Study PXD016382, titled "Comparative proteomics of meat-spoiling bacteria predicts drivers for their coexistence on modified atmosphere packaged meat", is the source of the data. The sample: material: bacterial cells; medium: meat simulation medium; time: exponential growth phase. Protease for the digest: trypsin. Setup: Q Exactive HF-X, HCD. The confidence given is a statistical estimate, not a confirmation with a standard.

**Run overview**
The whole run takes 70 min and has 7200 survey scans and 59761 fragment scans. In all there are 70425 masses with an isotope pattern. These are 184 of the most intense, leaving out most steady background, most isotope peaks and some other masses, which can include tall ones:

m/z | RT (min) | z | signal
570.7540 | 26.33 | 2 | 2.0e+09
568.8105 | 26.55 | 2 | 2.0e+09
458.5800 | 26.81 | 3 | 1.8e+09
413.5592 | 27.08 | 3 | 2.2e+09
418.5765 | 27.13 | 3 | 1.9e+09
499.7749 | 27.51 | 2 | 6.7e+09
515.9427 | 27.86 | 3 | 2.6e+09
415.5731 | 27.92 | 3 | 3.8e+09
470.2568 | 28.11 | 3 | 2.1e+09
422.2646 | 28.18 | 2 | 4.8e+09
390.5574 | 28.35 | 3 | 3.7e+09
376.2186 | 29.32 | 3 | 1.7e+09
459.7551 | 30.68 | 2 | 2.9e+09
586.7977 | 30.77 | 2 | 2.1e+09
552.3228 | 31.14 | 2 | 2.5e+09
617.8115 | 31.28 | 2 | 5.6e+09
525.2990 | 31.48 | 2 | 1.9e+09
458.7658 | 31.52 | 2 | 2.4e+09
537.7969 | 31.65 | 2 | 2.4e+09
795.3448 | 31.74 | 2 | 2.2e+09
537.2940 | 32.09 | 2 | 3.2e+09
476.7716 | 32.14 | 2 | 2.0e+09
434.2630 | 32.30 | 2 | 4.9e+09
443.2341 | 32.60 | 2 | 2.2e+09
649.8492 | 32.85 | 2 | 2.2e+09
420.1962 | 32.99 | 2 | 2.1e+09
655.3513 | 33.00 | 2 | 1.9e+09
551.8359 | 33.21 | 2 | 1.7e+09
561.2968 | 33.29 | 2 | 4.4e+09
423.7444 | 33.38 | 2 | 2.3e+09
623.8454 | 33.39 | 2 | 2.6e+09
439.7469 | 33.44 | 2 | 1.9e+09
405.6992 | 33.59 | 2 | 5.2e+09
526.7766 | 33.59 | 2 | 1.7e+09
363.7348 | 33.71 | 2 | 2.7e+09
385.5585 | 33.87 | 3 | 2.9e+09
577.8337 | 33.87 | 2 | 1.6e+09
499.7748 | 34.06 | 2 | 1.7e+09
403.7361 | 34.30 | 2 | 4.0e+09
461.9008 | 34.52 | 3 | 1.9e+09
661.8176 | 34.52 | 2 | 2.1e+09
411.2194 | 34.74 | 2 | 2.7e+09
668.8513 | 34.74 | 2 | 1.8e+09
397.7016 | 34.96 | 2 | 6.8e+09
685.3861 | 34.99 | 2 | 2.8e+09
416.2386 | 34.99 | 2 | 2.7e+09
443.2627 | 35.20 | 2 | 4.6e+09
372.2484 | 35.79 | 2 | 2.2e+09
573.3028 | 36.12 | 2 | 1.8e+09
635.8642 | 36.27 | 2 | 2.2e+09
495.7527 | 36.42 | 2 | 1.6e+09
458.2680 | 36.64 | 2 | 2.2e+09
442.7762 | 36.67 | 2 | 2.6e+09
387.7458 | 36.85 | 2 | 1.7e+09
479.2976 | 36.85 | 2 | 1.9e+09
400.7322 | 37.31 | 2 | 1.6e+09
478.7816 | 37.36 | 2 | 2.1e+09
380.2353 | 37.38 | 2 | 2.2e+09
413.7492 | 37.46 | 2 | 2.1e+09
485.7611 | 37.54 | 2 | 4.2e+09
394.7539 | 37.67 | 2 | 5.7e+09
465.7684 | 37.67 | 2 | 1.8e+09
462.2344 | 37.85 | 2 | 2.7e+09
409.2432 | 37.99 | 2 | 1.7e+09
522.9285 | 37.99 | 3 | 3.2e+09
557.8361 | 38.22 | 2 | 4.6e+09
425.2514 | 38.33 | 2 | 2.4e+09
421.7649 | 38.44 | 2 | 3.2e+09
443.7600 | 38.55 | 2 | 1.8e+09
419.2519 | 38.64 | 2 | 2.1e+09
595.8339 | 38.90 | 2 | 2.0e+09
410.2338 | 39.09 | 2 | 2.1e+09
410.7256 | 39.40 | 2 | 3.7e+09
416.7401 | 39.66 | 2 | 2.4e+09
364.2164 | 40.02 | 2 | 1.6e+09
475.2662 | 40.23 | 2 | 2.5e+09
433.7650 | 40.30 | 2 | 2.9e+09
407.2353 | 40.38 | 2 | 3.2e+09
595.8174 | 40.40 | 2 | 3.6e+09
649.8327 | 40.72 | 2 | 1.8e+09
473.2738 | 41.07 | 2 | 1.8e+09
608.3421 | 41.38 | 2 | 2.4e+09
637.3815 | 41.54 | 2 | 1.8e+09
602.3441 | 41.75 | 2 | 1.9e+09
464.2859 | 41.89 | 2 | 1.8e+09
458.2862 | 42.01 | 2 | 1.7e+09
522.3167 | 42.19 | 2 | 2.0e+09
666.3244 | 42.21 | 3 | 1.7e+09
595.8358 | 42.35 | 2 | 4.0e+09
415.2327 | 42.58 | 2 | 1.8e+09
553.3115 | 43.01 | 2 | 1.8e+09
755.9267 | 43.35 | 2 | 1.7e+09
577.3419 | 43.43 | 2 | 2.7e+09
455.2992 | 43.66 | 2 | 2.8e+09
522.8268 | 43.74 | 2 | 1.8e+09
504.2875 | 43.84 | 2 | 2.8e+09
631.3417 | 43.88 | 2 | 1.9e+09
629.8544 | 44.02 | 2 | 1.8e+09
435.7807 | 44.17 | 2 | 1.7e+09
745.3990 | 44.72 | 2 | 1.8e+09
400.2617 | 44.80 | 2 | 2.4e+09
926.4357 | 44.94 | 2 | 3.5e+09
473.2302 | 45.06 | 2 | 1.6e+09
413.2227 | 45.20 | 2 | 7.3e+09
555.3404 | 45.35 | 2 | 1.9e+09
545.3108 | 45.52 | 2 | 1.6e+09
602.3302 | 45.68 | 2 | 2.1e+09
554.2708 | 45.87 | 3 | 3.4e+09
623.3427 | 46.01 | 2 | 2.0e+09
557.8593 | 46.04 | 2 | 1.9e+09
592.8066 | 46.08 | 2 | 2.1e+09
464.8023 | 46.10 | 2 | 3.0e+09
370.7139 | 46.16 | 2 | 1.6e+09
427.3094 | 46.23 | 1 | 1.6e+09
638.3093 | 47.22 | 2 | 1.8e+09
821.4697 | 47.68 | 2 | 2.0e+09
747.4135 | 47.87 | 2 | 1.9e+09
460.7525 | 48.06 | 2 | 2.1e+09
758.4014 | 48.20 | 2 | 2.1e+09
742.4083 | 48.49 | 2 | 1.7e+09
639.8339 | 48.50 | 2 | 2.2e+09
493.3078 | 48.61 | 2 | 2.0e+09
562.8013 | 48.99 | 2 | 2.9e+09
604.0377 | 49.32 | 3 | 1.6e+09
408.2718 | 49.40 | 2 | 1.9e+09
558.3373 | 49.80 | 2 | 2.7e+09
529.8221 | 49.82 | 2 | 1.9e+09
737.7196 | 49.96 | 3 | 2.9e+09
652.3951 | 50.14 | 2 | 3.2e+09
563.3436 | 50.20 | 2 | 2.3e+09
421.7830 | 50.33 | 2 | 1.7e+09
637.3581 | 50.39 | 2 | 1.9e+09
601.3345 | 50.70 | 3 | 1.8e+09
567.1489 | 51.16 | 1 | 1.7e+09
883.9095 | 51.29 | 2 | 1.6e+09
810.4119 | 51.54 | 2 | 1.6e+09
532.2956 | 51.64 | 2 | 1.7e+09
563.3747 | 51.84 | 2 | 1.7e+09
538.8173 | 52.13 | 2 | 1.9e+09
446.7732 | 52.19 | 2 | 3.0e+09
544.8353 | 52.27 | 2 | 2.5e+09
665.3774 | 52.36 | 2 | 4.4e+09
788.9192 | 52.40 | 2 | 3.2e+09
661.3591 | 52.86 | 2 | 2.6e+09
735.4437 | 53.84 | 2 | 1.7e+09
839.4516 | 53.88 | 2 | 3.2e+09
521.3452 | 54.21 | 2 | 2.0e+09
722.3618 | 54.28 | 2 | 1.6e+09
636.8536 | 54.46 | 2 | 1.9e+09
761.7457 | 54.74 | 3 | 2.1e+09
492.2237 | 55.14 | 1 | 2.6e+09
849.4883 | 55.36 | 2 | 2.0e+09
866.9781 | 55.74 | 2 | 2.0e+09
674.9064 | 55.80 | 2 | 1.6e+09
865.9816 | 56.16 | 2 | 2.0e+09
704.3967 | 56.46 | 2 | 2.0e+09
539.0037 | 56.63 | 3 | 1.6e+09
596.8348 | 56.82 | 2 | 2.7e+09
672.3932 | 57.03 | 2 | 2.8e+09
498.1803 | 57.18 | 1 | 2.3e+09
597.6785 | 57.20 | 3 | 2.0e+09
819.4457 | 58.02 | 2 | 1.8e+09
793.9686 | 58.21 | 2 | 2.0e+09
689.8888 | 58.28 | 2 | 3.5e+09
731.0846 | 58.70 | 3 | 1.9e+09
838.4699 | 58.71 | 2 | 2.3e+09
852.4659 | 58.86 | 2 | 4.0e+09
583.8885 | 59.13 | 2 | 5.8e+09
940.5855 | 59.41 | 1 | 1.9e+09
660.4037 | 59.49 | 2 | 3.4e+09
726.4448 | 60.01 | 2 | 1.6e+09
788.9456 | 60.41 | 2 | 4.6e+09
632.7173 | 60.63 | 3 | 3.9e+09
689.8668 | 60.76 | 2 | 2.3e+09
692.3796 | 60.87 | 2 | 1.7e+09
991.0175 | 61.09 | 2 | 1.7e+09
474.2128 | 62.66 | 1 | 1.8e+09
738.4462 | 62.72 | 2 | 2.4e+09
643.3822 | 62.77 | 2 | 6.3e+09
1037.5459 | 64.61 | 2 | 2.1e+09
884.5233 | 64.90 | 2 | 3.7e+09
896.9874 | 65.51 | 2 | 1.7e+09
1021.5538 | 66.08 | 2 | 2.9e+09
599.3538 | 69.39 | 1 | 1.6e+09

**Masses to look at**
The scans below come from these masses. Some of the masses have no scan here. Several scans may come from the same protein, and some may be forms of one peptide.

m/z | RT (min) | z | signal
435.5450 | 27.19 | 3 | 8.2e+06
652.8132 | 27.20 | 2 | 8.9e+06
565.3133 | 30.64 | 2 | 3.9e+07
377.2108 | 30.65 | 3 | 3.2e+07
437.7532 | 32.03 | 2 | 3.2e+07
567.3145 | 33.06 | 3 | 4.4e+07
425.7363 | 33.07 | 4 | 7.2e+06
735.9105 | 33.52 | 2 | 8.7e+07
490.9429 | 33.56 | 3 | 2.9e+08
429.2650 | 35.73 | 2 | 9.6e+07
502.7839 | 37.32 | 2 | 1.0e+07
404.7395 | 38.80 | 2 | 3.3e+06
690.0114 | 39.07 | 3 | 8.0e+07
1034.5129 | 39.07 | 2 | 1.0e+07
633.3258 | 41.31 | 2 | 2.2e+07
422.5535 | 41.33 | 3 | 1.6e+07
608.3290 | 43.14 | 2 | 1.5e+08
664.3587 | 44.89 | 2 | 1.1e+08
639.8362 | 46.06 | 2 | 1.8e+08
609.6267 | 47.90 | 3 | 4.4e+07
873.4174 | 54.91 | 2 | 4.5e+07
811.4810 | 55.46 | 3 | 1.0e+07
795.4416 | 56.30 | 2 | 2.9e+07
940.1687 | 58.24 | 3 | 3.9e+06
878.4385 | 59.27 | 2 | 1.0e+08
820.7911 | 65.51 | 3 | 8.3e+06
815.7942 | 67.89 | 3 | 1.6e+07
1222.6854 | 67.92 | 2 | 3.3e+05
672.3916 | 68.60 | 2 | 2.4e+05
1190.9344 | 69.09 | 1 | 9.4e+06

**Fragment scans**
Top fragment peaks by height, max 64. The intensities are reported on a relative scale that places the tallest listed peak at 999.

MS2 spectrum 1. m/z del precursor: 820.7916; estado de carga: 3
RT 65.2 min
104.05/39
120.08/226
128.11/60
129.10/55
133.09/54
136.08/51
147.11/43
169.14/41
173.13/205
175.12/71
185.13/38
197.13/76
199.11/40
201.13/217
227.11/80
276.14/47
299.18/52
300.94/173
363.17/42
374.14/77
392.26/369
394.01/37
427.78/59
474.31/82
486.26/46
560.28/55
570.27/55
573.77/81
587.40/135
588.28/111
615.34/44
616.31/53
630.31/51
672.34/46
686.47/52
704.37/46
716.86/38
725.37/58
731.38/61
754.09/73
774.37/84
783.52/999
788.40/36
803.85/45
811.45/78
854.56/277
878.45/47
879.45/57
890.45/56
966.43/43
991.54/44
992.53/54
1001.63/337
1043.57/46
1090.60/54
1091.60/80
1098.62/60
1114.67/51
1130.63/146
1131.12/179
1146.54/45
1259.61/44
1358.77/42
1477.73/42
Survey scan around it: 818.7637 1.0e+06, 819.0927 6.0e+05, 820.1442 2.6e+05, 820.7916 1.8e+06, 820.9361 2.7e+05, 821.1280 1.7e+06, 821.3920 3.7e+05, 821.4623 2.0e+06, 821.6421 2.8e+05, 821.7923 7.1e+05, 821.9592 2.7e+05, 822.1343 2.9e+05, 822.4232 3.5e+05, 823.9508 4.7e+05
Peaks accounted for:
175.12 y1+
474.31 y4+
587.40 y5+
686.47 y6+
783.52 y7+
392.26 y7++
854.56 y8+
427.78 y8++
1001.63 y9+
1130.63 y19++
754.09 y19+++
201.13 b2+
788.40 b7+
1098.62 y19-CH4SO++
173.13 a2+
169.14 internal-PV-CO
197.13 internal-PV
199.11 internal-TP
227.11 internal-PE
374.14 internal-PEM[Oxidation]
486.26 internal-KDEI
588.28 internal-PEM[Oxidation]TI
104.05 imm M
120.08 imm F
Best match: VTPEM[Oxidation]TIWKDEIFAPVLSIVR (confidence 99%)
Protein: Malonate-semialdehyde dehydrogenase (mmsA, A0A1D2LHN9)

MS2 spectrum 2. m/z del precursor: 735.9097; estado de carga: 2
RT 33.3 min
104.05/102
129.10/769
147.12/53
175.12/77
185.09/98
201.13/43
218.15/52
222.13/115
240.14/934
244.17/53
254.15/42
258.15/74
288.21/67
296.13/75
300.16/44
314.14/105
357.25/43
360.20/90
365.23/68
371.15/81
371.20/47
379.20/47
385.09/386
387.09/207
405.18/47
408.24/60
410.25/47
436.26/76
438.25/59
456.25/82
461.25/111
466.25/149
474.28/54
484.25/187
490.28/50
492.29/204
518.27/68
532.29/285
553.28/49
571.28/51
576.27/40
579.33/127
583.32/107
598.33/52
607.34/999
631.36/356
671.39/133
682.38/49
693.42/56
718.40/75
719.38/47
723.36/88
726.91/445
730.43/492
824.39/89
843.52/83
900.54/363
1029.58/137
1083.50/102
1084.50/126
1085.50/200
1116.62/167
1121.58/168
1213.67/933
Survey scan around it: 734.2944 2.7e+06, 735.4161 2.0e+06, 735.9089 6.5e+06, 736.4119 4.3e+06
Peaks accounted for:
175.12 y1+
360.20 y4+
461.25 y5+
532.29 y6+
631.36 y7+
730.43 y8+
843.52 y9+
900.54 y10+
1029.58 y11+
1116.62 y12+
1213.67 y13+
607.34 y13++
671.39 y14++
258.15 b2+
571.28 b5+
371.20 b7++
598.33 y13-H2O++
240.14 b2-H2O+
726.91 prec-H2O++
185.09 internal-PS
296.13 internal-PSE-H2O
300.16 internal-EGI
314.14 internal-PSE
484.25 internal-PSEGI
583.32 internal-PSEGIV
Best match: EKPSEGIVVATGAGR (confidence 99%)
Protein: Co-chaperonin GroES (groES, A0A2X0S2Z3)

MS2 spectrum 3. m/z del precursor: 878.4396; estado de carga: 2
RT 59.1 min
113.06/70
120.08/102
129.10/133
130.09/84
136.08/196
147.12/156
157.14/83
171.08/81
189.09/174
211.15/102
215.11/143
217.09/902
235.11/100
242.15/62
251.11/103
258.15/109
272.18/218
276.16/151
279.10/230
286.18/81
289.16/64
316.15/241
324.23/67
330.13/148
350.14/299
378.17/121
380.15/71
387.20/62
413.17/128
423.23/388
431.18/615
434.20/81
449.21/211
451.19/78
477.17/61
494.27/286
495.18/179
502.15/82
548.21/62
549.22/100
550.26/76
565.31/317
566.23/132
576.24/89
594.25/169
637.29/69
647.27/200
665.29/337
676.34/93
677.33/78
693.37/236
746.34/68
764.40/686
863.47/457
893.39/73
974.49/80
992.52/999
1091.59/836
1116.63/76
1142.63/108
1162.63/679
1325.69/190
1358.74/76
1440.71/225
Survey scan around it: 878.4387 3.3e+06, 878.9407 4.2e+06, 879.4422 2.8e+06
Peaks accounted for:
147.12 y1+
276.16 y2+
423.23 y3+
494.27 y4+
565.31 y5+
693.37 y6+
764.40 y7+
863.47 y8+
992.52 y9+
1091.59 y10+
1162.63 y11+
1325.69 y12+
1440.71 y13+
217.09 b2+
316.15 b3+
431.18 b4+
594.25 b5+
665.29 b6+
893.39 b8+
129.10 y1-H2O+
130.09 y1-NH3+
258.15 y2-H2O+
676.34 y6-NH3+
413.17 b4-H2O+
576.24 b5-H2O+
647.27 b6-H2O+
189.09 a2+
637.29 a6+
215.11 internal-DV
235.11 internal-YA
251.11 internal-DY-CO
279.10 internal-DY
330.13 internal-DVD
350.14 internal-DYA
378.17 internal-VDY
449.21 internal-VDYA
120.08 imm F
136.08 imm Y
Best match: TDVDYAVEVAQAAFEK (confidence 99%)
Protein: Malonate-semialdehyde dehydrogenase (mmsA, A0A1D2LHN9)

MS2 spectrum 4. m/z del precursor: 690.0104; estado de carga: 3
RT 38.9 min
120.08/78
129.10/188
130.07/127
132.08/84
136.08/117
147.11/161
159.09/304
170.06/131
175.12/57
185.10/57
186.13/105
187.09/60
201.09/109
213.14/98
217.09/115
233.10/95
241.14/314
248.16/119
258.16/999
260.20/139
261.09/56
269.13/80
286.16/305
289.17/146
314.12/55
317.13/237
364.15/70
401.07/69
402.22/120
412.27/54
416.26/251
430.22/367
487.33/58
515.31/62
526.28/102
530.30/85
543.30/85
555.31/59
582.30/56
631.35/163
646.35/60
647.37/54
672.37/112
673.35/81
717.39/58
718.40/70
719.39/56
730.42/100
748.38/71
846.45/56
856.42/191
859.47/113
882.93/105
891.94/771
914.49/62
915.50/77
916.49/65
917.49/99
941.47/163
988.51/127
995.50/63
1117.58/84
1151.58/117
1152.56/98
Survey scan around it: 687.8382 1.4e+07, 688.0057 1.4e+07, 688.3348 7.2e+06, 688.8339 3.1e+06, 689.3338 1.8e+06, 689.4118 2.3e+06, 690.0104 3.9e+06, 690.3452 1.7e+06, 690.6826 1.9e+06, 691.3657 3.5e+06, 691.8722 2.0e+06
Peaks accounted for:
147.11 y1+
248.16 y2+
416.26 y4+
530.30 y5+
631.35 y6+
730.42 y7+
859.47 y8+
988.51 y9+
1151.58 y10+
748.38 y13++
856.42 y15++
891.94 y16++
941.47 y17++
286.16 b2+
129.10 y1-H2O+
882.93 y16-H2O++
258.16 a2+
217.09 internal-SE
136.08 imm Y
159.09 imm W
Best match: WVASETDKYEEVTNPATK (confidence 99%)
Protein: Malonate-semialdehyde dehydrogenase (mmsA, A0A1D2LHN9)

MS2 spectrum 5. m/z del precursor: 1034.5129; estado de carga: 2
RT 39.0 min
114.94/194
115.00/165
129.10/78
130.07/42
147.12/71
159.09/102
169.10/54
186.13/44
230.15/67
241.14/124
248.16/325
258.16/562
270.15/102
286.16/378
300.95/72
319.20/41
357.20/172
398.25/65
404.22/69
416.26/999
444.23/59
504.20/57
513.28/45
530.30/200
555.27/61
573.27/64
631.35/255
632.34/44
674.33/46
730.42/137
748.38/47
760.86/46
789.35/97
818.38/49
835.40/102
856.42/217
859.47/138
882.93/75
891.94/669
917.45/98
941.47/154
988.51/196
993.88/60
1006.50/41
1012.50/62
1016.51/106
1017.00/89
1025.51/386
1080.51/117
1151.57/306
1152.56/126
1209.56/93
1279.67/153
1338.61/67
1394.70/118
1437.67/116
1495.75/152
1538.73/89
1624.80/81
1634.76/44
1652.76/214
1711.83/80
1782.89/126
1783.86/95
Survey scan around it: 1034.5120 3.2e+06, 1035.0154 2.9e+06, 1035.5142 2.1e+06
Same neutral mass as scan 4, at another charge and at about the same time. Shared peaks include scan 4's y7+, y8+, y9+, y10+, y13++, y15++, y16++ and y17++.
Peaks accounted for:
147.12 y1+
248.16 y2+
319.20 y3+
416.26 y4+
530.30 y5+
631.35 y6+
730.42 y7+
859.47 y8+
988.51 y9+
1151.57 y10+
1279.67 y11+
1394.70 y12+
1495.75 y13+
748.38 y13++
1624.80 y14+
1711.83 y15+
856.42 y15++
891.94 y16++
941.47 y17++
286.16 b2+
357.20 b3+
444.23 b4+
573.27 b5+
674.33 b6+
789.35 b7+
917.45 b8+
1080.51 b9+
1209.56 b10+
1338.61 b11+
1437.67 b12+
1538.73 b13+
1652.76 b14+
129.10 y1-H2O+
230.15 y2-H2O+
398.25 y4-H2O+
513.28 y5-NH3+
882.93 y16-H2O++
555.27 b5-H2O+
760.86 b13-H2O++
1634.76 b14-H2O+
818.38 b14-NH3++
258.16 a2+
1025.51 prec-H2O++
169.10 internal-PA
270.15 internal-PAT
159.09 imm W
Best match: WVASETDKYEEVTNPATK (confidence 99%)
Protein: Malonate-semialdehyde dehydrogenase (mmsA, A0A1D2LHN9)

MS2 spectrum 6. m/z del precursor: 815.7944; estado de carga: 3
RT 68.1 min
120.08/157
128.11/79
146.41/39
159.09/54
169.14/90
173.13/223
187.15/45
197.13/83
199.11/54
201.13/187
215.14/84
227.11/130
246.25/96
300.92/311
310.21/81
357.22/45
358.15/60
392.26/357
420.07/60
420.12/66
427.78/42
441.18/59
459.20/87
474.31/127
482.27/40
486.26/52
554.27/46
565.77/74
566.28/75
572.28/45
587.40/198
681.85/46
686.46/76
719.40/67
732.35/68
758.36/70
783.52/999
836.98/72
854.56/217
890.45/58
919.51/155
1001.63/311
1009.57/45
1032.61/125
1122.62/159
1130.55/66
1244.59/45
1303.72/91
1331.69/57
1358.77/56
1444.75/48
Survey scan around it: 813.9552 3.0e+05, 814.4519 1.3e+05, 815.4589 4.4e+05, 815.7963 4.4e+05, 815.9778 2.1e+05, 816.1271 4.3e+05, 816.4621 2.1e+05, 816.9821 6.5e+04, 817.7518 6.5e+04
Peaks accounted for:
474.31 y4+
587.40 y5+
686.46 y6+
783.52 y7+
392.26 y7++
854.56 y8+
427.78 y8++
1001.63 y9+
1358.77 y12+
836.98 y14++
1009.57 y17++
1122.62 y19++
201.13 b2+
173.13 a2+
169.14 internal-PV-CO
187.15 internal-TI-CO
197.13 internal-PV
199.11 internal-TP
215.14 internal-TI
227.11 internal-PE
310.21 internal-PVL
358.15 internal-PEM
459.20 internal-TPEM
486.26 internal-KDEI
572.28 internal-PEMTI
758.36 internal-PEMTIW
120.08 imm F
159.09 imm W
Best match: VTPEMTIWKDEIFAPVLSIVR at M+1 (confidence 99%)
Protein: Malonate-semialdehyde dehydrogenase (mmsA, A0A1D2LHN9)

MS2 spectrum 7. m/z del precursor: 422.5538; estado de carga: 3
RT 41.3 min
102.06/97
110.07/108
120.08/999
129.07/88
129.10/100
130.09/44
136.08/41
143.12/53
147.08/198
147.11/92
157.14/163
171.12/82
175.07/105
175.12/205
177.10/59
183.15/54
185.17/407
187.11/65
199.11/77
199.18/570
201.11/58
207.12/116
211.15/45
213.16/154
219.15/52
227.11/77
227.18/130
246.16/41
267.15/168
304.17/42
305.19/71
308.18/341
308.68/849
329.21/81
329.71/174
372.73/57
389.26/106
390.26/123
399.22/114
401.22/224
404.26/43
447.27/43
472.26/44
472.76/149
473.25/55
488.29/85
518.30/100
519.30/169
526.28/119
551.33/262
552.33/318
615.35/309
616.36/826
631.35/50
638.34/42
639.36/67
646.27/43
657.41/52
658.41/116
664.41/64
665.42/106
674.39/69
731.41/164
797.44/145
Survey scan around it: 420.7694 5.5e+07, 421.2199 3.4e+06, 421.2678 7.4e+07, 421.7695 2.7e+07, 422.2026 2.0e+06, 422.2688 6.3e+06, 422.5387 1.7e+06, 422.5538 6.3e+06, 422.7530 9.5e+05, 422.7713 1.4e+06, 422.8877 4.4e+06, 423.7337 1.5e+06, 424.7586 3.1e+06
Peaks accounted for:
147.11 y1+
526.28 y5+
797.44 y8+
399.22 y8++
472.76 y9++
175.07 b2+
129.10 y1-H2O+
130.09 y1-NH3+
187.11 y2-NH3+
147.08 a2+
110.07 imm H
120.08 imm F
Best match: SSFFGTLHANGK (confidence 99%)
Protein: Malonate-semialdehyde dehydrogenase (mmsA, A0A1D2LHN9)

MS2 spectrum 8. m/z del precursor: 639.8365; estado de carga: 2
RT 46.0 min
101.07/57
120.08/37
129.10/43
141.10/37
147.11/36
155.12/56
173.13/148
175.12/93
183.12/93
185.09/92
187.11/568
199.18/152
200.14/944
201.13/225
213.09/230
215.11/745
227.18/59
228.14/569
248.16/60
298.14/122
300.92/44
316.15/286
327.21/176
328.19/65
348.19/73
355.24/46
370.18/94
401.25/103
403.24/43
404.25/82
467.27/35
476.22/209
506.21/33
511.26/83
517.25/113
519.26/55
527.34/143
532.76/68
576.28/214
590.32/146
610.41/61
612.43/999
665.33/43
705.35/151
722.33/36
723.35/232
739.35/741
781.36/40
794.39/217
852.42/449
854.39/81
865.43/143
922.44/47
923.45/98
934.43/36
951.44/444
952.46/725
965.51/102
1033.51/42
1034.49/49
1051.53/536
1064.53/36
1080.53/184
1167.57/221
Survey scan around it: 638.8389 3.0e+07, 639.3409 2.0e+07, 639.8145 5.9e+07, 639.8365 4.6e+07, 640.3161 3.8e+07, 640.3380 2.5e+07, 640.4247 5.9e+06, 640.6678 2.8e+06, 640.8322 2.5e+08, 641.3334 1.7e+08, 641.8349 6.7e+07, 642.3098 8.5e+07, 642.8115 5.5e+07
Peaks accounted for:
175.12 y1+
519.26 y5+
576.28 y6+
723.35 y7+
794.39 y8+
865.43 y9+
952.46 y10+
1051.53 y11+
228.14 b2+
327.21 b3+
467.27 b5-H2O+
200.14 a2+
120.08 imm F
Best match: NIVSAAFGSAGER (confidence 99%)
Protein: Malonate-semialdehyde dehydrogenase (mmsA, A0A1D2LHN9)
Likely co-fragmented peptide: ISDIFDGEGVTK, charge 2, m/z 640.83; its peaks: y1+ 147.11, b2+ 201.13, y2+ 248.16, b3+ 316.15, y4+ 404.25, y6+ 590.32, y7+ 705.35, y8+ 852.42, b9+ 934.43, y9+ 965.51, y10+ 1080.53, y11+ 1167.57

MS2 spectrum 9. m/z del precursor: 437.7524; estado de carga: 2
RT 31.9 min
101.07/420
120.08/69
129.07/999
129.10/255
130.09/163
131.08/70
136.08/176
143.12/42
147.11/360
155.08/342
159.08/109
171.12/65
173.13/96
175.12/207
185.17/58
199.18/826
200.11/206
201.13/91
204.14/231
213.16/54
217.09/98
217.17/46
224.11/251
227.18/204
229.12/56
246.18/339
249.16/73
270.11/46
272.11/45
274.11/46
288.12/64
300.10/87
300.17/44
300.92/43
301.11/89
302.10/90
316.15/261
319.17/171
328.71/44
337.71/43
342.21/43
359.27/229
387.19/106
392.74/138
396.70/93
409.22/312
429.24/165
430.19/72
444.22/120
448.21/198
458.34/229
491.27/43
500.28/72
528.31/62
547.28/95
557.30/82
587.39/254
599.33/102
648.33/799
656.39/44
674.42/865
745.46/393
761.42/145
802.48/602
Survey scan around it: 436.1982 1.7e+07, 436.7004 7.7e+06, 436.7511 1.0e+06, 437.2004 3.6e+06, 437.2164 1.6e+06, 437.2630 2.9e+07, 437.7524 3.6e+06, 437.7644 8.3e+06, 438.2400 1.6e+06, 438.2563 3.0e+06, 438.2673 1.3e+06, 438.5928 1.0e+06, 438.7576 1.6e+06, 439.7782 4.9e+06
Peaks accounted for:
147.11 y1+
204.14 y2+
319.17 y3+
448.21 y4+
547.28 y5+
648.33 y6+
761.42 y7+
227.18 b2+
129.10 y1-H2O+
130.09 y1-NH3+
316.15 y6-NH3++
199.18 a2+
429.24 prec-NH3++
302.10 internal-EN[Deamidated]G
Best match: IITVEN[Deamidated]GK (confidence 99%)
Protein: Malonate-semialdehyde dehydrogenase (mmsA, A0A1D2LHN9)

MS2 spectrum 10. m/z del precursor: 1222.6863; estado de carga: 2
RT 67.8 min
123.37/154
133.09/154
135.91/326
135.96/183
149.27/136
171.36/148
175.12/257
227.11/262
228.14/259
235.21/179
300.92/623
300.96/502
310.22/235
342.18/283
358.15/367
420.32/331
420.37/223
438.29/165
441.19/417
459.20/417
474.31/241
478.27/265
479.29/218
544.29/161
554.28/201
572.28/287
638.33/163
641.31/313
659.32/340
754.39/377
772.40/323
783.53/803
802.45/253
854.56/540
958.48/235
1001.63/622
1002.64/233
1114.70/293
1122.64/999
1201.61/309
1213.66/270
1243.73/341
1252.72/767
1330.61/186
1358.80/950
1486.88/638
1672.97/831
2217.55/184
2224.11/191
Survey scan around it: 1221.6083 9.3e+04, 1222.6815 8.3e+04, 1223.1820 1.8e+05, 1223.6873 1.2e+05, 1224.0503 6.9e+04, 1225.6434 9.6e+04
Compared with scan 1, this peptide measures about 15.99 Da lighter. Recurring here: scan 1's y1+, y4+, y7+, y8+ and y9+. Moved by the same mass, divided by the ion's charge: that scan's b7+ to 772.40, y19++ to 1122.64.
Peaks accounted for:
175.12 y1+
474.31 y4+
783.53 y7+
854.56 y8+
1001.63 y9+
1114.70 y10+
1243.73 y11+
1358.80 y12+
1486.88 y13+
1672.97 y14+
1122.64 y19++
659.32 b6+
772.40 b7+
958.48 b8+
1201.61 b10+
1330.61 b11+
641.31 b6-H2O+
754.39 b7-H2O+
1213.66 prec-H2O++
310.22 internal-PVL
358.15 internal-PEM
459.20 internal-TPEM
572.28 internal-PEMTI
Best match: VTPEMTIWKDEIFAPVLSIVR (confidence 90%)
Protein: Malonate-semialdehyde dehydrogenase (mmsA, A0A1D2LHN9)

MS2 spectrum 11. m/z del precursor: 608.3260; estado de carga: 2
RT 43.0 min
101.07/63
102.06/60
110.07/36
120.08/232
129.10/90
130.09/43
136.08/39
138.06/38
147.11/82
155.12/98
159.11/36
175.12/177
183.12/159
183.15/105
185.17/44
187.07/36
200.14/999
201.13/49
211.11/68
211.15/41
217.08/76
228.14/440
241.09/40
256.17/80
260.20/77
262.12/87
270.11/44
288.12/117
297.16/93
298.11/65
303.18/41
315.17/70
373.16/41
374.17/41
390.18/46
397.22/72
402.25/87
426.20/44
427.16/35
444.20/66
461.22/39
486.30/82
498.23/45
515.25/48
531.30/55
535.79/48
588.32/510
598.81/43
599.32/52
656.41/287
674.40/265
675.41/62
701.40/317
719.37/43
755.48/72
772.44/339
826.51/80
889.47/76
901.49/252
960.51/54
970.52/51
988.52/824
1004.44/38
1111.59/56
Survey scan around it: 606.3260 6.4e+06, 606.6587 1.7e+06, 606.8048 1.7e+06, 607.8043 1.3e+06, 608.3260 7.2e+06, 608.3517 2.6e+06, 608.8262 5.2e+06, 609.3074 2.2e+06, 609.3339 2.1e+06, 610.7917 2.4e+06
Peaks accounted for:
175.12 y1+
303.18 y2+
402.25 y3+
531.30 y4+
588.32 y5+
701.40 y6+
772.44 y7+
901.49 y8+
988.52 y9+
228.14 b2+
315.17 b3+
515.25 b5+
211.11 b2-NH3+
297.16 b3-H2O+
426.20 b4-H2O+
498.23 b5-NH3+
200.14 a2+
599.32 prec-H2O++
183.12 internal-LS-H2O
187.07 internal-GE
201.13 internal-LS
270.11 internal-SEA-H2O
288.12 internal-SEA
101.07 imm Q
102.06 imm E
Best match: NLSEALGEVQR (confidence 90%)
Protein: Malonate-semialdehyde dehydrogenase (mmsA, A0A1D2LHN9)
Likely co-fragmented peptide: FNQAVPVAEIK, charge 2, m/z 608.35; its peaks: y1+ 147.11, y2+ 260.20, b2+ 262.12, b3+ 390.18, b4+ 461.22, y6+ 656.41, y7+ 755.48, y8+ 826.51

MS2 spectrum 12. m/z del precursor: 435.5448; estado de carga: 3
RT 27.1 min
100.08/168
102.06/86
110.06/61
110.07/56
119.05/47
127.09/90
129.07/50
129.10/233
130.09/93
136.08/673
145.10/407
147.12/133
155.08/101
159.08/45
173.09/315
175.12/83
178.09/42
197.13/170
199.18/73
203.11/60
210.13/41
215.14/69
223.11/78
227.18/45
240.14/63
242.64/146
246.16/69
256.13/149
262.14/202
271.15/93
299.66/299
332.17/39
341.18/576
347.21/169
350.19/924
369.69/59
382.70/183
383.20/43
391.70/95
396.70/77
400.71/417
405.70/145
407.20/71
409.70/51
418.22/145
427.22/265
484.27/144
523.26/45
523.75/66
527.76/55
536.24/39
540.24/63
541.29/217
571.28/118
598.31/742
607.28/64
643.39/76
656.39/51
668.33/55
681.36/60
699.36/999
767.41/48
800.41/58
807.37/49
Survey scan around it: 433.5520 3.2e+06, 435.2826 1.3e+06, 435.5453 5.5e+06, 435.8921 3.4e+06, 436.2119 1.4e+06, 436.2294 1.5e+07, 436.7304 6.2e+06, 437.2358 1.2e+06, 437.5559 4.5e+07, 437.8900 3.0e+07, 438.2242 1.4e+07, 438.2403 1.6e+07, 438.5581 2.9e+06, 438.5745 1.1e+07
Peaks accounted for:
147.12 y1+
262.14 y2+
540.24 y4+
668.33 y5+
767.41 y6+
527.76 y9++
571.28 y10++
383.20 b7++
129.10 y1-H2O+
130.09 y1-NH3+
223.11 a2+
102.06 imm E
136.08 imm Y
Best match: YSGTEVKYDDK (confidence 90%)
Protein: Co-chaperonin GroES (groES, A0A2X0S2Z3)

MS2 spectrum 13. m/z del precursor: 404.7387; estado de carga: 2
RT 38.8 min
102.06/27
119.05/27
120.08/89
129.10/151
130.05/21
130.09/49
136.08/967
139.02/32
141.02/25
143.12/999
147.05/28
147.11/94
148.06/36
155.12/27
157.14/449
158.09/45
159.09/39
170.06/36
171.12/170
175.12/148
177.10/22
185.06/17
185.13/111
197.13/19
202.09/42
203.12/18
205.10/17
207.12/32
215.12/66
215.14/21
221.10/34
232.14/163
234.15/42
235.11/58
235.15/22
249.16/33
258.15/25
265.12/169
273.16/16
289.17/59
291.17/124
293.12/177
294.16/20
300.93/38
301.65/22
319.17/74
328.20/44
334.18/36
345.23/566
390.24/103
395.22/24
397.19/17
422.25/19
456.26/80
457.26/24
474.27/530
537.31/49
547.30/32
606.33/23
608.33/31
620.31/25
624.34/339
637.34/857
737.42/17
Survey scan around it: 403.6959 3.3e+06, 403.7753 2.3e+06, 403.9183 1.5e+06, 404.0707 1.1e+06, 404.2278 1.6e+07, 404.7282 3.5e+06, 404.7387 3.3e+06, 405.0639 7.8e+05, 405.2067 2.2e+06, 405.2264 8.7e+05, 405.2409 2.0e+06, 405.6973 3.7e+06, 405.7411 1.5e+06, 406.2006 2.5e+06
Peaks accounted for:
147.11 y1+
234.15 y2+
291.17 y3+
390.24 y4+
537.31 y5+
624.34 y6+
185.13 b2+
129.10 y1-H2O+
130.09 y1-NH3+
273.16 y3-H2O+
606.33 y6-H2O+
157.14 a2+
120.08 imm F
Best match: ALSFVGSK (confidence 85%); alternatively AISFVGSK (confidence 15%)
The sequence fits with Ile and with Leu.
Protein: Malonate-semialdehyde dehydrogenase (mmsA, A0A1D2LHN9)

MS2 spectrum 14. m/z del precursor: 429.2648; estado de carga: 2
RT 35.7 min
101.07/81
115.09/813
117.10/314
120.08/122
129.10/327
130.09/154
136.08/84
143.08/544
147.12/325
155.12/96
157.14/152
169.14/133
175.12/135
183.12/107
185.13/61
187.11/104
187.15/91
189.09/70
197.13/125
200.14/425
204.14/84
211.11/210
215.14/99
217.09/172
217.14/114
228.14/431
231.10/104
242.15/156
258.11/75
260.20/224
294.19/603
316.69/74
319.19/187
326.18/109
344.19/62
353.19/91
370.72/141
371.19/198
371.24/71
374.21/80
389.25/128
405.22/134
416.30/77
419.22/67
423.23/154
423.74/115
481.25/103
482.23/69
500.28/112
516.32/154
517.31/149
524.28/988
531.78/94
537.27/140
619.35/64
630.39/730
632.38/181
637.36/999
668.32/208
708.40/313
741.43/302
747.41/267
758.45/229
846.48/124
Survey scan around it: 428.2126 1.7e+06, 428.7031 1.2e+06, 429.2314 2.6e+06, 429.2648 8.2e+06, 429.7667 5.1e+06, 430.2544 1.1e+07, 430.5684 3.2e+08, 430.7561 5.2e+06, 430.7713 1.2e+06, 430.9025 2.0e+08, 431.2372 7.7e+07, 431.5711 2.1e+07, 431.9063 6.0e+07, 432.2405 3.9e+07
Peaks accounted for:
147.12 y1+
260.20 y2+
389.25 y3+
517.31 y4+
630.39 y5+
758.45 y6+
228.14 b2+
129.10 y1-H2O+
130.09 y1-NH3+
371.24 y3-H2O+
500.28 y4-NH3+
741.43 y6-NH3+
370.72 y6-H2O++
211.11 b2-NH3+
200.14 a2+
101.07 imm Q
Best match: VQIQELK (confidence 99%)
Protein: Malonate-semialdehyde dehydrogenase (mmsA, A0A1D2LHN9)

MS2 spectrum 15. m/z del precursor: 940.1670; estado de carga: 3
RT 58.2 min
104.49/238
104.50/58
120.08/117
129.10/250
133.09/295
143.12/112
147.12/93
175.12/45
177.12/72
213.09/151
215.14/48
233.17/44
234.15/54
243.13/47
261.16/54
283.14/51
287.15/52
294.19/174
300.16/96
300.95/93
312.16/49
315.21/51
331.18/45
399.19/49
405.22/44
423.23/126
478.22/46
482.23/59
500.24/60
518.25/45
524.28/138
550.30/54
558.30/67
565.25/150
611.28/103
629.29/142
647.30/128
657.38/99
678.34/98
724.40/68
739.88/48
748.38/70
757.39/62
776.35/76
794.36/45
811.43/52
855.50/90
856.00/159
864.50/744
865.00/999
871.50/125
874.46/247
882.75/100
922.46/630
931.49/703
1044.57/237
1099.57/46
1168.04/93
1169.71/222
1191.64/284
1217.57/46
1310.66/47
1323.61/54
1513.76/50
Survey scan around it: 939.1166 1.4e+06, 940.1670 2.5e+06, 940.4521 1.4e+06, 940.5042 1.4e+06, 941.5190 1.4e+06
Peaks accounted for:
147.12 y1+
234.15 y2+
478.22 y4+
565.25 y5+
678.34 y6+
874.46 y8+
931.49 y9+
1044.57 y10+
1191.64 y11+
558.30 b5+
871.50 b8+
1099.57 b11+
550.30 b11++
1513.76 b15+
757.39 b15++
129.10 y1-H2O+
748.38 b15-H2O++
300.16 internal-AEV
120.08 imm F
Best match: KQTAEVTIGNGLEDGIFLGPVISDESK at M+1 (confidence 99%)
Protein: Malonate-semialdehyde dehydrogenase (mmsA, A0A1D2LHN9)

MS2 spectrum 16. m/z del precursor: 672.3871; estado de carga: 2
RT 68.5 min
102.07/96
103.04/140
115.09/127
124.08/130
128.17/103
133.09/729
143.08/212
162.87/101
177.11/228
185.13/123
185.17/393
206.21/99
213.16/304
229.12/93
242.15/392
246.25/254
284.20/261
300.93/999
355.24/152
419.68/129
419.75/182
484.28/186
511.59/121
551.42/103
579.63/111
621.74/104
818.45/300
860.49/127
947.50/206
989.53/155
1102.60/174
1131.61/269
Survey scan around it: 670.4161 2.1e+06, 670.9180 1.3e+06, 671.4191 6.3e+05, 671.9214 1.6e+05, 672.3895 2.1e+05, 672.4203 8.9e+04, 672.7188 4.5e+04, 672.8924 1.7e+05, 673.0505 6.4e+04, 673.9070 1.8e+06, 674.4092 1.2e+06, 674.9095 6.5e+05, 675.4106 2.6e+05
Peaks accounted for:
860.49 y7+
989.53 y8+
143.08 b1+
242.15 b2+
355.24 b3+
484.28 b4+
115.09 a1+
Best match: [Carbamyl]-VVIEIIETEQK (confidence 35%); alternatively LVALEGLAFDAPK (confidence 15%); alternatively something else (confidence 50%)
Another sequence also explains some of the peaks.
Protein: Co-chaperonin GroES (groES, A0A2X0S2Z3), if the peptide is right

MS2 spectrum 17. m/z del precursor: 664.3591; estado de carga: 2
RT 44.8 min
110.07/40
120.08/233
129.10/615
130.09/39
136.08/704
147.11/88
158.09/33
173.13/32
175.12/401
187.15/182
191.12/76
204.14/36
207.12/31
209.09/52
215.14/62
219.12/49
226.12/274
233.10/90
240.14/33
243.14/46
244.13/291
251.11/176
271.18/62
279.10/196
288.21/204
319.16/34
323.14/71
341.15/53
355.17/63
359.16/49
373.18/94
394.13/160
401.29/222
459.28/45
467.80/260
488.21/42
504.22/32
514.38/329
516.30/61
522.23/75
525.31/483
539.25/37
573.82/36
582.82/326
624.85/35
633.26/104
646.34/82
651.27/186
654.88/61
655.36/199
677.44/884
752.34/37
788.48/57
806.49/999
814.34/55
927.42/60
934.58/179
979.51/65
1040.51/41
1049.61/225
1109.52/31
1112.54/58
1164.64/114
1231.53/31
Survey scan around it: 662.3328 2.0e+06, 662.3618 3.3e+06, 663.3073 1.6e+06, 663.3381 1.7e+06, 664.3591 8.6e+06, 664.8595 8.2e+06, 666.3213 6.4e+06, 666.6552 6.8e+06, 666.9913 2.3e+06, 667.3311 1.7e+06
Peaks accounted for:
175.12 y1+
288.21 y2+
401.29 y3+
514.38 y4+
677.44 y5+
806.49 y6+
934.58 y7+
467.80 y7++
1049.61 y8+
525.31 y8++
1164.64 y9+
582.82 y9++
279.10 b2+
394.13 b3+
522.23 b4+
651.27 b5+
814.34 b6+
927.42 b7+
1040.51 b8+
158.09 y1-NH3+
271.18 y2-NH3+
788.48 y6-H2O+
459.28 y7-NH3++
516.30 y8-H2O++
573.82 y9-H2O++
504.22 b4-H2O+
633.26 b5-H2O+
251.11 a2+
655.36 prec-H2O++
244.13 internal-DK
355.17 internal-DKE-H2O
359.16 internal-DDK
373.18 internal-DKE
488.21 internal-DDKE
136.08 imm Y
Best match: YDDKEYLILR (confidence 99%)
Protein: Co-chaperonin GroES (groES, A0A2X0S2Z3)

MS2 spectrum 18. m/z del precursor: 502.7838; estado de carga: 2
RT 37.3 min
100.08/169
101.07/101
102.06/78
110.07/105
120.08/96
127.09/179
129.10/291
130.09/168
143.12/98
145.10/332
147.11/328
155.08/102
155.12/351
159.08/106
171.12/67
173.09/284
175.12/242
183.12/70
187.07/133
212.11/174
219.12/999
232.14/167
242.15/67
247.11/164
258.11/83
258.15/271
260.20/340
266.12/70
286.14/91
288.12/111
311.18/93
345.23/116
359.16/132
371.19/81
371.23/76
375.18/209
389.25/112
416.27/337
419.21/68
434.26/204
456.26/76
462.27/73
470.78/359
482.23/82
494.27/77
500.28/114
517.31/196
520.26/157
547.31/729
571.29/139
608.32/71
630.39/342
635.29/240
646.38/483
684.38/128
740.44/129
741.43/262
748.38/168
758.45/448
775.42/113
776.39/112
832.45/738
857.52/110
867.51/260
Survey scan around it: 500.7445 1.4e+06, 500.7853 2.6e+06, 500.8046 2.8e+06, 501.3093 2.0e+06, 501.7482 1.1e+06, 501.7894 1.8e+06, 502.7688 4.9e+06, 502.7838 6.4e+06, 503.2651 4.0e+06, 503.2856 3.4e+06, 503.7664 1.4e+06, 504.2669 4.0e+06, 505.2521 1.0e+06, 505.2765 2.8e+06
Against scan 14, the neutral mass is about 147.04 Da heavier. The peaks in common include scan 14's y1+, y2+, y3+, y4+, y5+ and y6+. Moved by the same mass: scan 14's b2+ to 375.18 (b3+ here).
Peaks accounted for:
147.11 y1+
260.20 y2+
389.25 y3+
517.31 y4+
630.39 y5+
758.45 y6+
857.52 y7+
247.11 b2+
375.18 b3+
129.10 y1-H2O+
130.09 y1-NH3+
371.23 y3-H2O+
500.28 y4-NH3+
740.44 y6-H2O+
741.43 y6-NH3+
183.12 b2-CH4SO+
311.18 b3-CH4SO+
219.12 a2+
470.78 prec-CH4SO++
494.27 prec-NH3++
371.19 internal-IQE
101.07 imm Q
102.06 imm E
Best match: M[Oxidation]VQIQELK (confidence 99%)
Protein: Malonate-semialdehyde dehydrogenase (mmsA, A0A1D2LHN9)
Likely co-fragmented peptide: ATGEVMAIGR, charge 2, m/z 502.77; its peaks: b2+ 173.09, y1+ 175.12, y2+ 232.14, y3+ 345.23, b4+ 359.16, y4+ 416.27, y5+ 547.31, y6+ 646.38, y7+ 775.42, y8+ 832.45

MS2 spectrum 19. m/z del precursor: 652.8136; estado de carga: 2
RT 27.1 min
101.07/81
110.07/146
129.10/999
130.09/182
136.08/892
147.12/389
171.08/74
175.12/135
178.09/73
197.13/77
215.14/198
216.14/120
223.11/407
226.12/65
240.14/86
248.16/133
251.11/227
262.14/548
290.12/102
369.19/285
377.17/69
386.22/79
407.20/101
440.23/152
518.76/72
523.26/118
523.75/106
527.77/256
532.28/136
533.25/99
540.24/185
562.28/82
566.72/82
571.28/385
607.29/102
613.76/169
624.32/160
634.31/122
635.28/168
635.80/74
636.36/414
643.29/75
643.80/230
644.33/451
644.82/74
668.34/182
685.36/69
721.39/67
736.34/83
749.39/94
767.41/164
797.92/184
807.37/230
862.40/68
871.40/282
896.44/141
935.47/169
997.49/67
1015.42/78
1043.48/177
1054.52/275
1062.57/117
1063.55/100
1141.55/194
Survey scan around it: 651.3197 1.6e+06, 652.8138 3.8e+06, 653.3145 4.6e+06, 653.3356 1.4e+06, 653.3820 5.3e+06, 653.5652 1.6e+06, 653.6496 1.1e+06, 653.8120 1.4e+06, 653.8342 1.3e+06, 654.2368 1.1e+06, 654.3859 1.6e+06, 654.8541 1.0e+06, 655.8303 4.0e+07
Same neutral mass as scan 12, in a different charge state and at about the same time. The peaks in common include scan 12's y1+, y2+, y4+, y5+, y6+, y9++ and y10++.
Peaks accounted for:
147.12 y1+
262.14 y2+
377.17 y3+
540.24 y4+
668.34 y5+
767.41 y6+
896.44 y7+
997.49 y8+
1054.52 y9+
527.77 y9++
1141.55 y10+
571.28 y10++
251.11 b2+
1043.48 b9+
129.10 y1-H2O+
130.09 y1-NH3+
749.39 y6-H2O+
518.76 y9-H2O++
562.28 y10-H2O++
290.12 b3-H2O+
223.11 a2+
643.80 prec-H2O++
136.08 imm Y
Best match: YSGTEVKYDDK (confidence 99%)
Protein: Co-chaperonin GroES (groES, A0A2X0S2Z3)

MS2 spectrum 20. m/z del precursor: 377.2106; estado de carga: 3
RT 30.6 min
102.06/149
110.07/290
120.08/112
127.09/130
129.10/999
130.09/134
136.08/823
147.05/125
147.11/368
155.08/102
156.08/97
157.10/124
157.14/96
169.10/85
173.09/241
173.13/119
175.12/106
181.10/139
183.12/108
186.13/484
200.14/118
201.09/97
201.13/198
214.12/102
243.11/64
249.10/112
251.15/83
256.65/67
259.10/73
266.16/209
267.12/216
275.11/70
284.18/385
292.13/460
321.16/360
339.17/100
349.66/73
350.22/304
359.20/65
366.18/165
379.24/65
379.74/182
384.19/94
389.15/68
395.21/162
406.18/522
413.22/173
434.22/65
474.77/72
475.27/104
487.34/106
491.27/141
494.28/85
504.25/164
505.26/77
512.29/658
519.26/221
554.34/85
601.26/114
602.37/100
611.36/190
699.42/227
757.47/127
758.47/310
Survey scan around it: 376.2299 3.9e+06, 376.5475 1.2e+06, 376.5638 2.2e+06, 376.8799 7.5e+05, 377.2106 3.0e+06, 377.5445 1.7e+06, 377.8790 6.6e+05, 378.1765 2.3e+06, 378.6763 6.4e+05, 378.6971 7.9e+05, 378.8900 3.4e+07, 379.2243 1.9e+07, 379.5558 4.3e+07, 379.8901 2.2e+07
Peaks accounted for:
147.11 y1+
284.18 y2+
413.22 y3+
512.29 y4+
256.65 y4++
611.36 y5+
292.13 b2+
406.18 b3+
519.26 b4+
129.10 y1-H2O+
130.09 y1-NH3+
266.16 y2-H2O+
395.21 y3-H2O+
494.28 y4-H2O+
474.77 y8-H2O++
475.27 y8-NH3++
275.11 b2-NH3+
389.15 b3-NH3+
491.27 a4+
366.18 internal-VEH
102.06 imm E
110.07 imm H
136.08 imm Y
Best match: YQNLVVEHK (confidence 99%)
Protein: Malonate-semialdehyde dehydrogenase (mmsA, A0A1D2LHN9)

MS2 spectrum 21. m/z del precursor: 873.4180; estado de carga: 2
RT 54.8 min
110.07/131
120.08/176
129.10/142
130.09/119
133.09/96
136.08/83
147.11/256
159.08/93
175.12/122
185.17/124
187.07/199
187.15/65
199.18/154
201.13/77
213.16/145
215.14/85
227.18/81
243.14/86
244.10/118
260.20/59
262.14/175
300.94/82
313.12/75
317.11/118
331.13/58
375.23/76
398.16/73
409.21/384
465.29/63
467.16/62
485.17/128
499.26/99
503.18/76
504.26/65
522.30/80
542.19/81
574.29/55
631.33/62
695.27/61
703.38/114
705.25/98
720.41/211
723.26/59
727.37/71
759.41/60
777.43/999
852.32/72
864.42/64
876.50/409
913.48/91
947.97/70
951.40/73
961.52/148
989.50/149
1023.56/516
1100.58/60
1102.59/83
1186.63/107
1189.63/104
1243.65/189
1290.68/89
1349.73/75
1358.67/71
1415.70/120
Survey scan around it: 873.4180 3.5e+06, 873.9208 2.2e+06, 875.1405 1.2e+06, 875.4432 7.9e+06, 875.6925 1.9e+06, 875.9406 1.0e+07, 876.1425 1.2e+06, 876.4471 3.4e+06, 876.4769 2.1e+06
Peaks accounted for:
147.11 y1+
262.14 y2+
409.21 y3+
522.30 y4+
720.41 y6+
777.43 y7+
876.50 y8+
1023.56 y9+
1186.63 y10+
1243.65 y11+
1358.67 y12+
1415.70 y13+
187.07 b2+
244.10 b3+
331.13 b4+
503.18 b6+
723.26 b8+
129.10 y1-H2O+
130.09 y1-NH3+
703.38 y6-NH3+
759.41 y7-H2O+
313.12 b4-H2O+
485.17 b6-H2O+
542.19 b7-H2O+
705.25 b8-H2O+
852.32 b9-H2O+
951.40 b10-H2O+
159.08 a2+
864.42 prec-H2O++
187.15 internal-TI-CO
215.14 internal-TI
317.11 internal-GSGD
120.08 imm F
136.08 imm Y
Best match: GEGSGDGYFVGPTIFDK (confidence 99%)
Protein: Malonate-semialdehyde dehydrogenase (mmsA, A0A1D2LHN9)
Likely co-fragmented peptide: VILETSLLSDEQIER, charge 2, m/z 872.98; its peaks: y1+ 175.12, b2+ 213.16, y8+ 989.50, y9+ 1102.59, y10+ 1189.63, y11+ 1290.68

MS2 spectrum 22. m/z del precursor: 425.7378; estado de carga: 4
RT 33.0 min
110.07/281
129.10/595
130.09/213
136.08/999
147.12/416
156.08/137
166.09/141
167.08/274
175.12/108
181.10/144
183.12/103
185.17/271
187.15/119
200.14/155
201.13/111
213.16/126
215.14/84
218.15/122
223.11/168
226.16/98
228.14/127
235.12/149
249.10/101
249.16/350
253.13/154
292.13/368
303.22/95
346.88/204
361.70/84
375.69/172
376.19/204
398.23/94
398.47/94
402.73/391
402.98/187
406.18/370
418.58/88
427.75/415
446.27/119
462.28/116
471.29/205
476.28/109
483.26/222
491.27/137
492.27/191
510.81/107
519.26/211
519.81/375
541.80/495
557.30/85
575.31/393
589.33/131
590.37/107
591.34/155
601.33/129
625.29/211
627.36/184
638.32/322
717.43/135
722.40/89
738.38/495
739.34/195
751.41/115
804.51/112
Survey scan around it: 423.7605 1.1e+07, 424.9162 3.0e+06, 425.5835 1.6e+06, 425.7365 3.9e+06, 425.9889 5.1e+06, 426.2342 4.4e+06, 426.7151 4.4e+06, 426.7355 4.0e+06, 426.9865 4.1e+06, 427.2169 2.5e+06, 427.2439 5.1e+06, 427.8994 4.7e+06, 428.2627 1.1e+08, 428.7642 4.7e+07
Relative to scan 20, this peptide measures about 570.31 Da heavier. The peaks in common include scan 20's b2+, b3+, b4+ and y1+. Shifted by that mass, divided by the ion's charge: that scan's y4++ to 541.80 (y9++ here).
Peaks accounted for:
147.12 y1+
218.15 y2+
589.33 y5+
717.43 y6+
427.75 y7++
492.27 y8++
541.80 y9++
591.34 y10++
292.13 b2+
406.18 b3+
519.26 b4+
129.10 y1-H2O+
130.09 y1-NH3+
200.14 y2-H2O+
201.13 y2-NH3+
483.26 y8-H2O++
491.27 a4+
110.07 imm H
136.08 imm Y
Best match: YQNLVVEHKEELAK (confidence 99%)
Protein: Malonate-semialdehyde dehydrogenase (mmsA, A0A1D2LHN9)

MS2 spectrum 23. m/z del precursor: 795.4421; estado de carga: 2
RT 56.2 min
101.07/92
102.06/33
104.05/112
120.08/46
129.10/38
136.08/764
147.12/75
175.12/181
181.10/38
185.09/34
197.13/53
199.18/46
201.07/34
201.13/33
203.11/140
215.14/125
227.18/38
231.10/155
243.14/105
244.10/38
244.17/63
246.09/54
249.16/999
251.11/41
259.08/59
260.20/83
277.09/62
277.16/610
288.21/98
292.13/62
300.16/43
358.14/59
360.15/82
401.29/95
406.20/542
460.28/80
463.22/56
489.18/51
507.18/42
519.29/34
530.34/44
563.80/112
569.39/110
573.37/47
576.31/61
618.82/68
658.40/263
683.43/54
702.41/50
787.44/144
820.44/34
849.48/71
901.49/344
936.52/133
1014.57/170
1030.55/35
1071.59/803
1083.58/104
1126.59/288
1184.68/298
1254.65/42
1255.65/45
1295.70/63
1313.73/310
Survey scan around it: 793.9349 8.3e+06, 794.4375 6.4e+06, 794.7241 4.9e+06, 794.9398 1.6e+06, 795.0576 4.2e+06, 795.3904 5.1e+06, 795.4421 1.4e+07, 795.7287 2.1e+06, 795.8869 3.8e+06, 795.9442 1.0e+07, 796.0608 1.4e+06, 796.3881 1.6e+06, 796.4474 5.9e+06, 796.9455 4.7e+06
Peaks accounted for:
175.12 y1+
288.21 y2+
401.29 y3+
530.34 y4+
658.40 y6+
787.44 y7+
901.49 y8+
1014.57 y9+
1071.59 y10+
1184.68 y11+
1313.73 y12+
277.16 b2+
406.20 b3+
519.29 b4+
576.31 b5+
249.16 a2+
199.18 internal-LI-CO
215.14 internal-IE-CO
227.18 internal-LI
243.14 internal-IE
244.10 internal-NE
300.16 internal-EIG
102.06 imm E
136.08 imm Y
Best match: YIEIGLNEGAELIR (confidence 99%)
Protein: Malonate-semialdehyde dehydrogenase (mmsA, A0A1D2LHN9)
Likely co-fragmented peptide: TEEM[Oxidation]FSFEIAELK, charge 2, m/z 795.39; its peaks: y1+ 147.12, b2+ 231.10, y2+ 260.20, b3+ 360.15, y4+ 460.28, b4+ 507.18, y5+ 573.37, y6+ 702.41, y7+ 849.48, y8+ 936.52, y9+ 1083.58

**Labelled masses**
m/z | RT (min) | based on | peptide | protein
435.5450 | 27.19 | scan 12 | YSGTEVKYDDK | groES
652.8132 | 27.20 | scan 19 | YSGTEVKYDDK | groES
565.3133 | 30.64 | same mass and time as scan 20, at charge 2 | YQNLVVEHK | mmsA
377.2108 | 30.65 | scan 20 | YQNLVVEHK | mmsA
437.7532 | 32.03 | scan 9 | IITVEN[Deamidated]GK | mmsA
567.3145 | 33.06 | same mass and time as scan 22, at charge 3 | YQNLVVEHKEELAK | mmsA
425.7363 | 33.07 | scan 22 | YQNLVVEHKEELAK | mmsA
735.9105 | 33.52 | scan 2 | EKPSEGIVVATGAGR | groES
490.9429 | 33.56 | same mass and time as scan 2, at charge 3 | EKPSEGIVVATGAGR | groES
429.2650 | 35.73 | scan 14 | VQIQELK | mmsA
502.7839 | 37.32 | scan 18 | M[Oxidation]VQIQELK | mmsA
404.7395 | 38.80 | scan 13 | ALSFVGSK | mmsA
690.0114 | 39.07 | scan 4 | WVASETDKYEEVTNPATK | mmsA
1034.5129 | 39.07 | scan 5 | WVASETDKYEEVTNPATK | mmsA
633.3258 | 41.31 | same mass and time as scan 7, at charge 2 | SSFFGTLHANGK | mmsA
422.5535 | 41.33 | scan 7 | SSFFGTLHANGK | mmsA
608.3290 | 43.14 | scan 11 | NLSEALGEVQR | mmsA
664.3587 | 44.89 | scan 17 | YDDKEYLILR | groES
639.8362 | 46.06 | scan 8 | NIVSAAFGSAGER | mmsA
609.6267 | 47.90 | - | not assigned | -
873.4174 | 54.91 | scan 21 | GEGSGDGYFVGPTIFDK | mmsA
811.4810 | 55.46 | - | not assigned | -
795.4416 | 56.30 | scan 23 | YIEIGLNEGAELIR | mmsA
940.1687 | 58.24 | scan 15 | KQTAEVTIGNGLEDGIFLGPVISDESK at M+1 | mmsA
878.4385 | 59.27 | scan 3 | TDVDYAVEVAQAAFEK | mmsA
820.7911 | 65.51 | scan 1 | VTPEM[Oxidation]TIWKDEIFAPVLSIVR | mmsA
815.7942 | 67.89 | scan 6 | VTPEMTIWKDEIFAPVLSIVR at M+1 | mmsA
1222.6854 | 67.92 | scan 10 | VTPEMTIWKDEIFAPVLSIVR | mmsA
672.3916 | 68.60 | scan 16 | [Carbamyl]-VVIEIIETEQK (only a guess) | groES, if the peptide is right
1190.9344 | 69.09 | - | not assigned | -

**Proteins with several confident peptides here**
- Scans 1, 3, 4, 5, 6, 7, 8, 9, 10, 11, 13, 14, 15, 18, 20, 21, 22 and 23: 15 peptides of Malonate-semialdehyde dehydrogenase (mmsA, A0A1D2LHN9). These scans cover residues 1-8, 15-32, 44-59, 75-107, 223-230, 271-283, 306-332, 338-351, 355-392 and 454-465 of its 486 residues.
- Scans 2, 12, 17 and 19: 3 peptides of Co-chaperonin GroES (groES, A0A2X0S2Z3). These scans cover residues 32-46 and 69-85 of its 94 residues. Scan 16 may belong here too.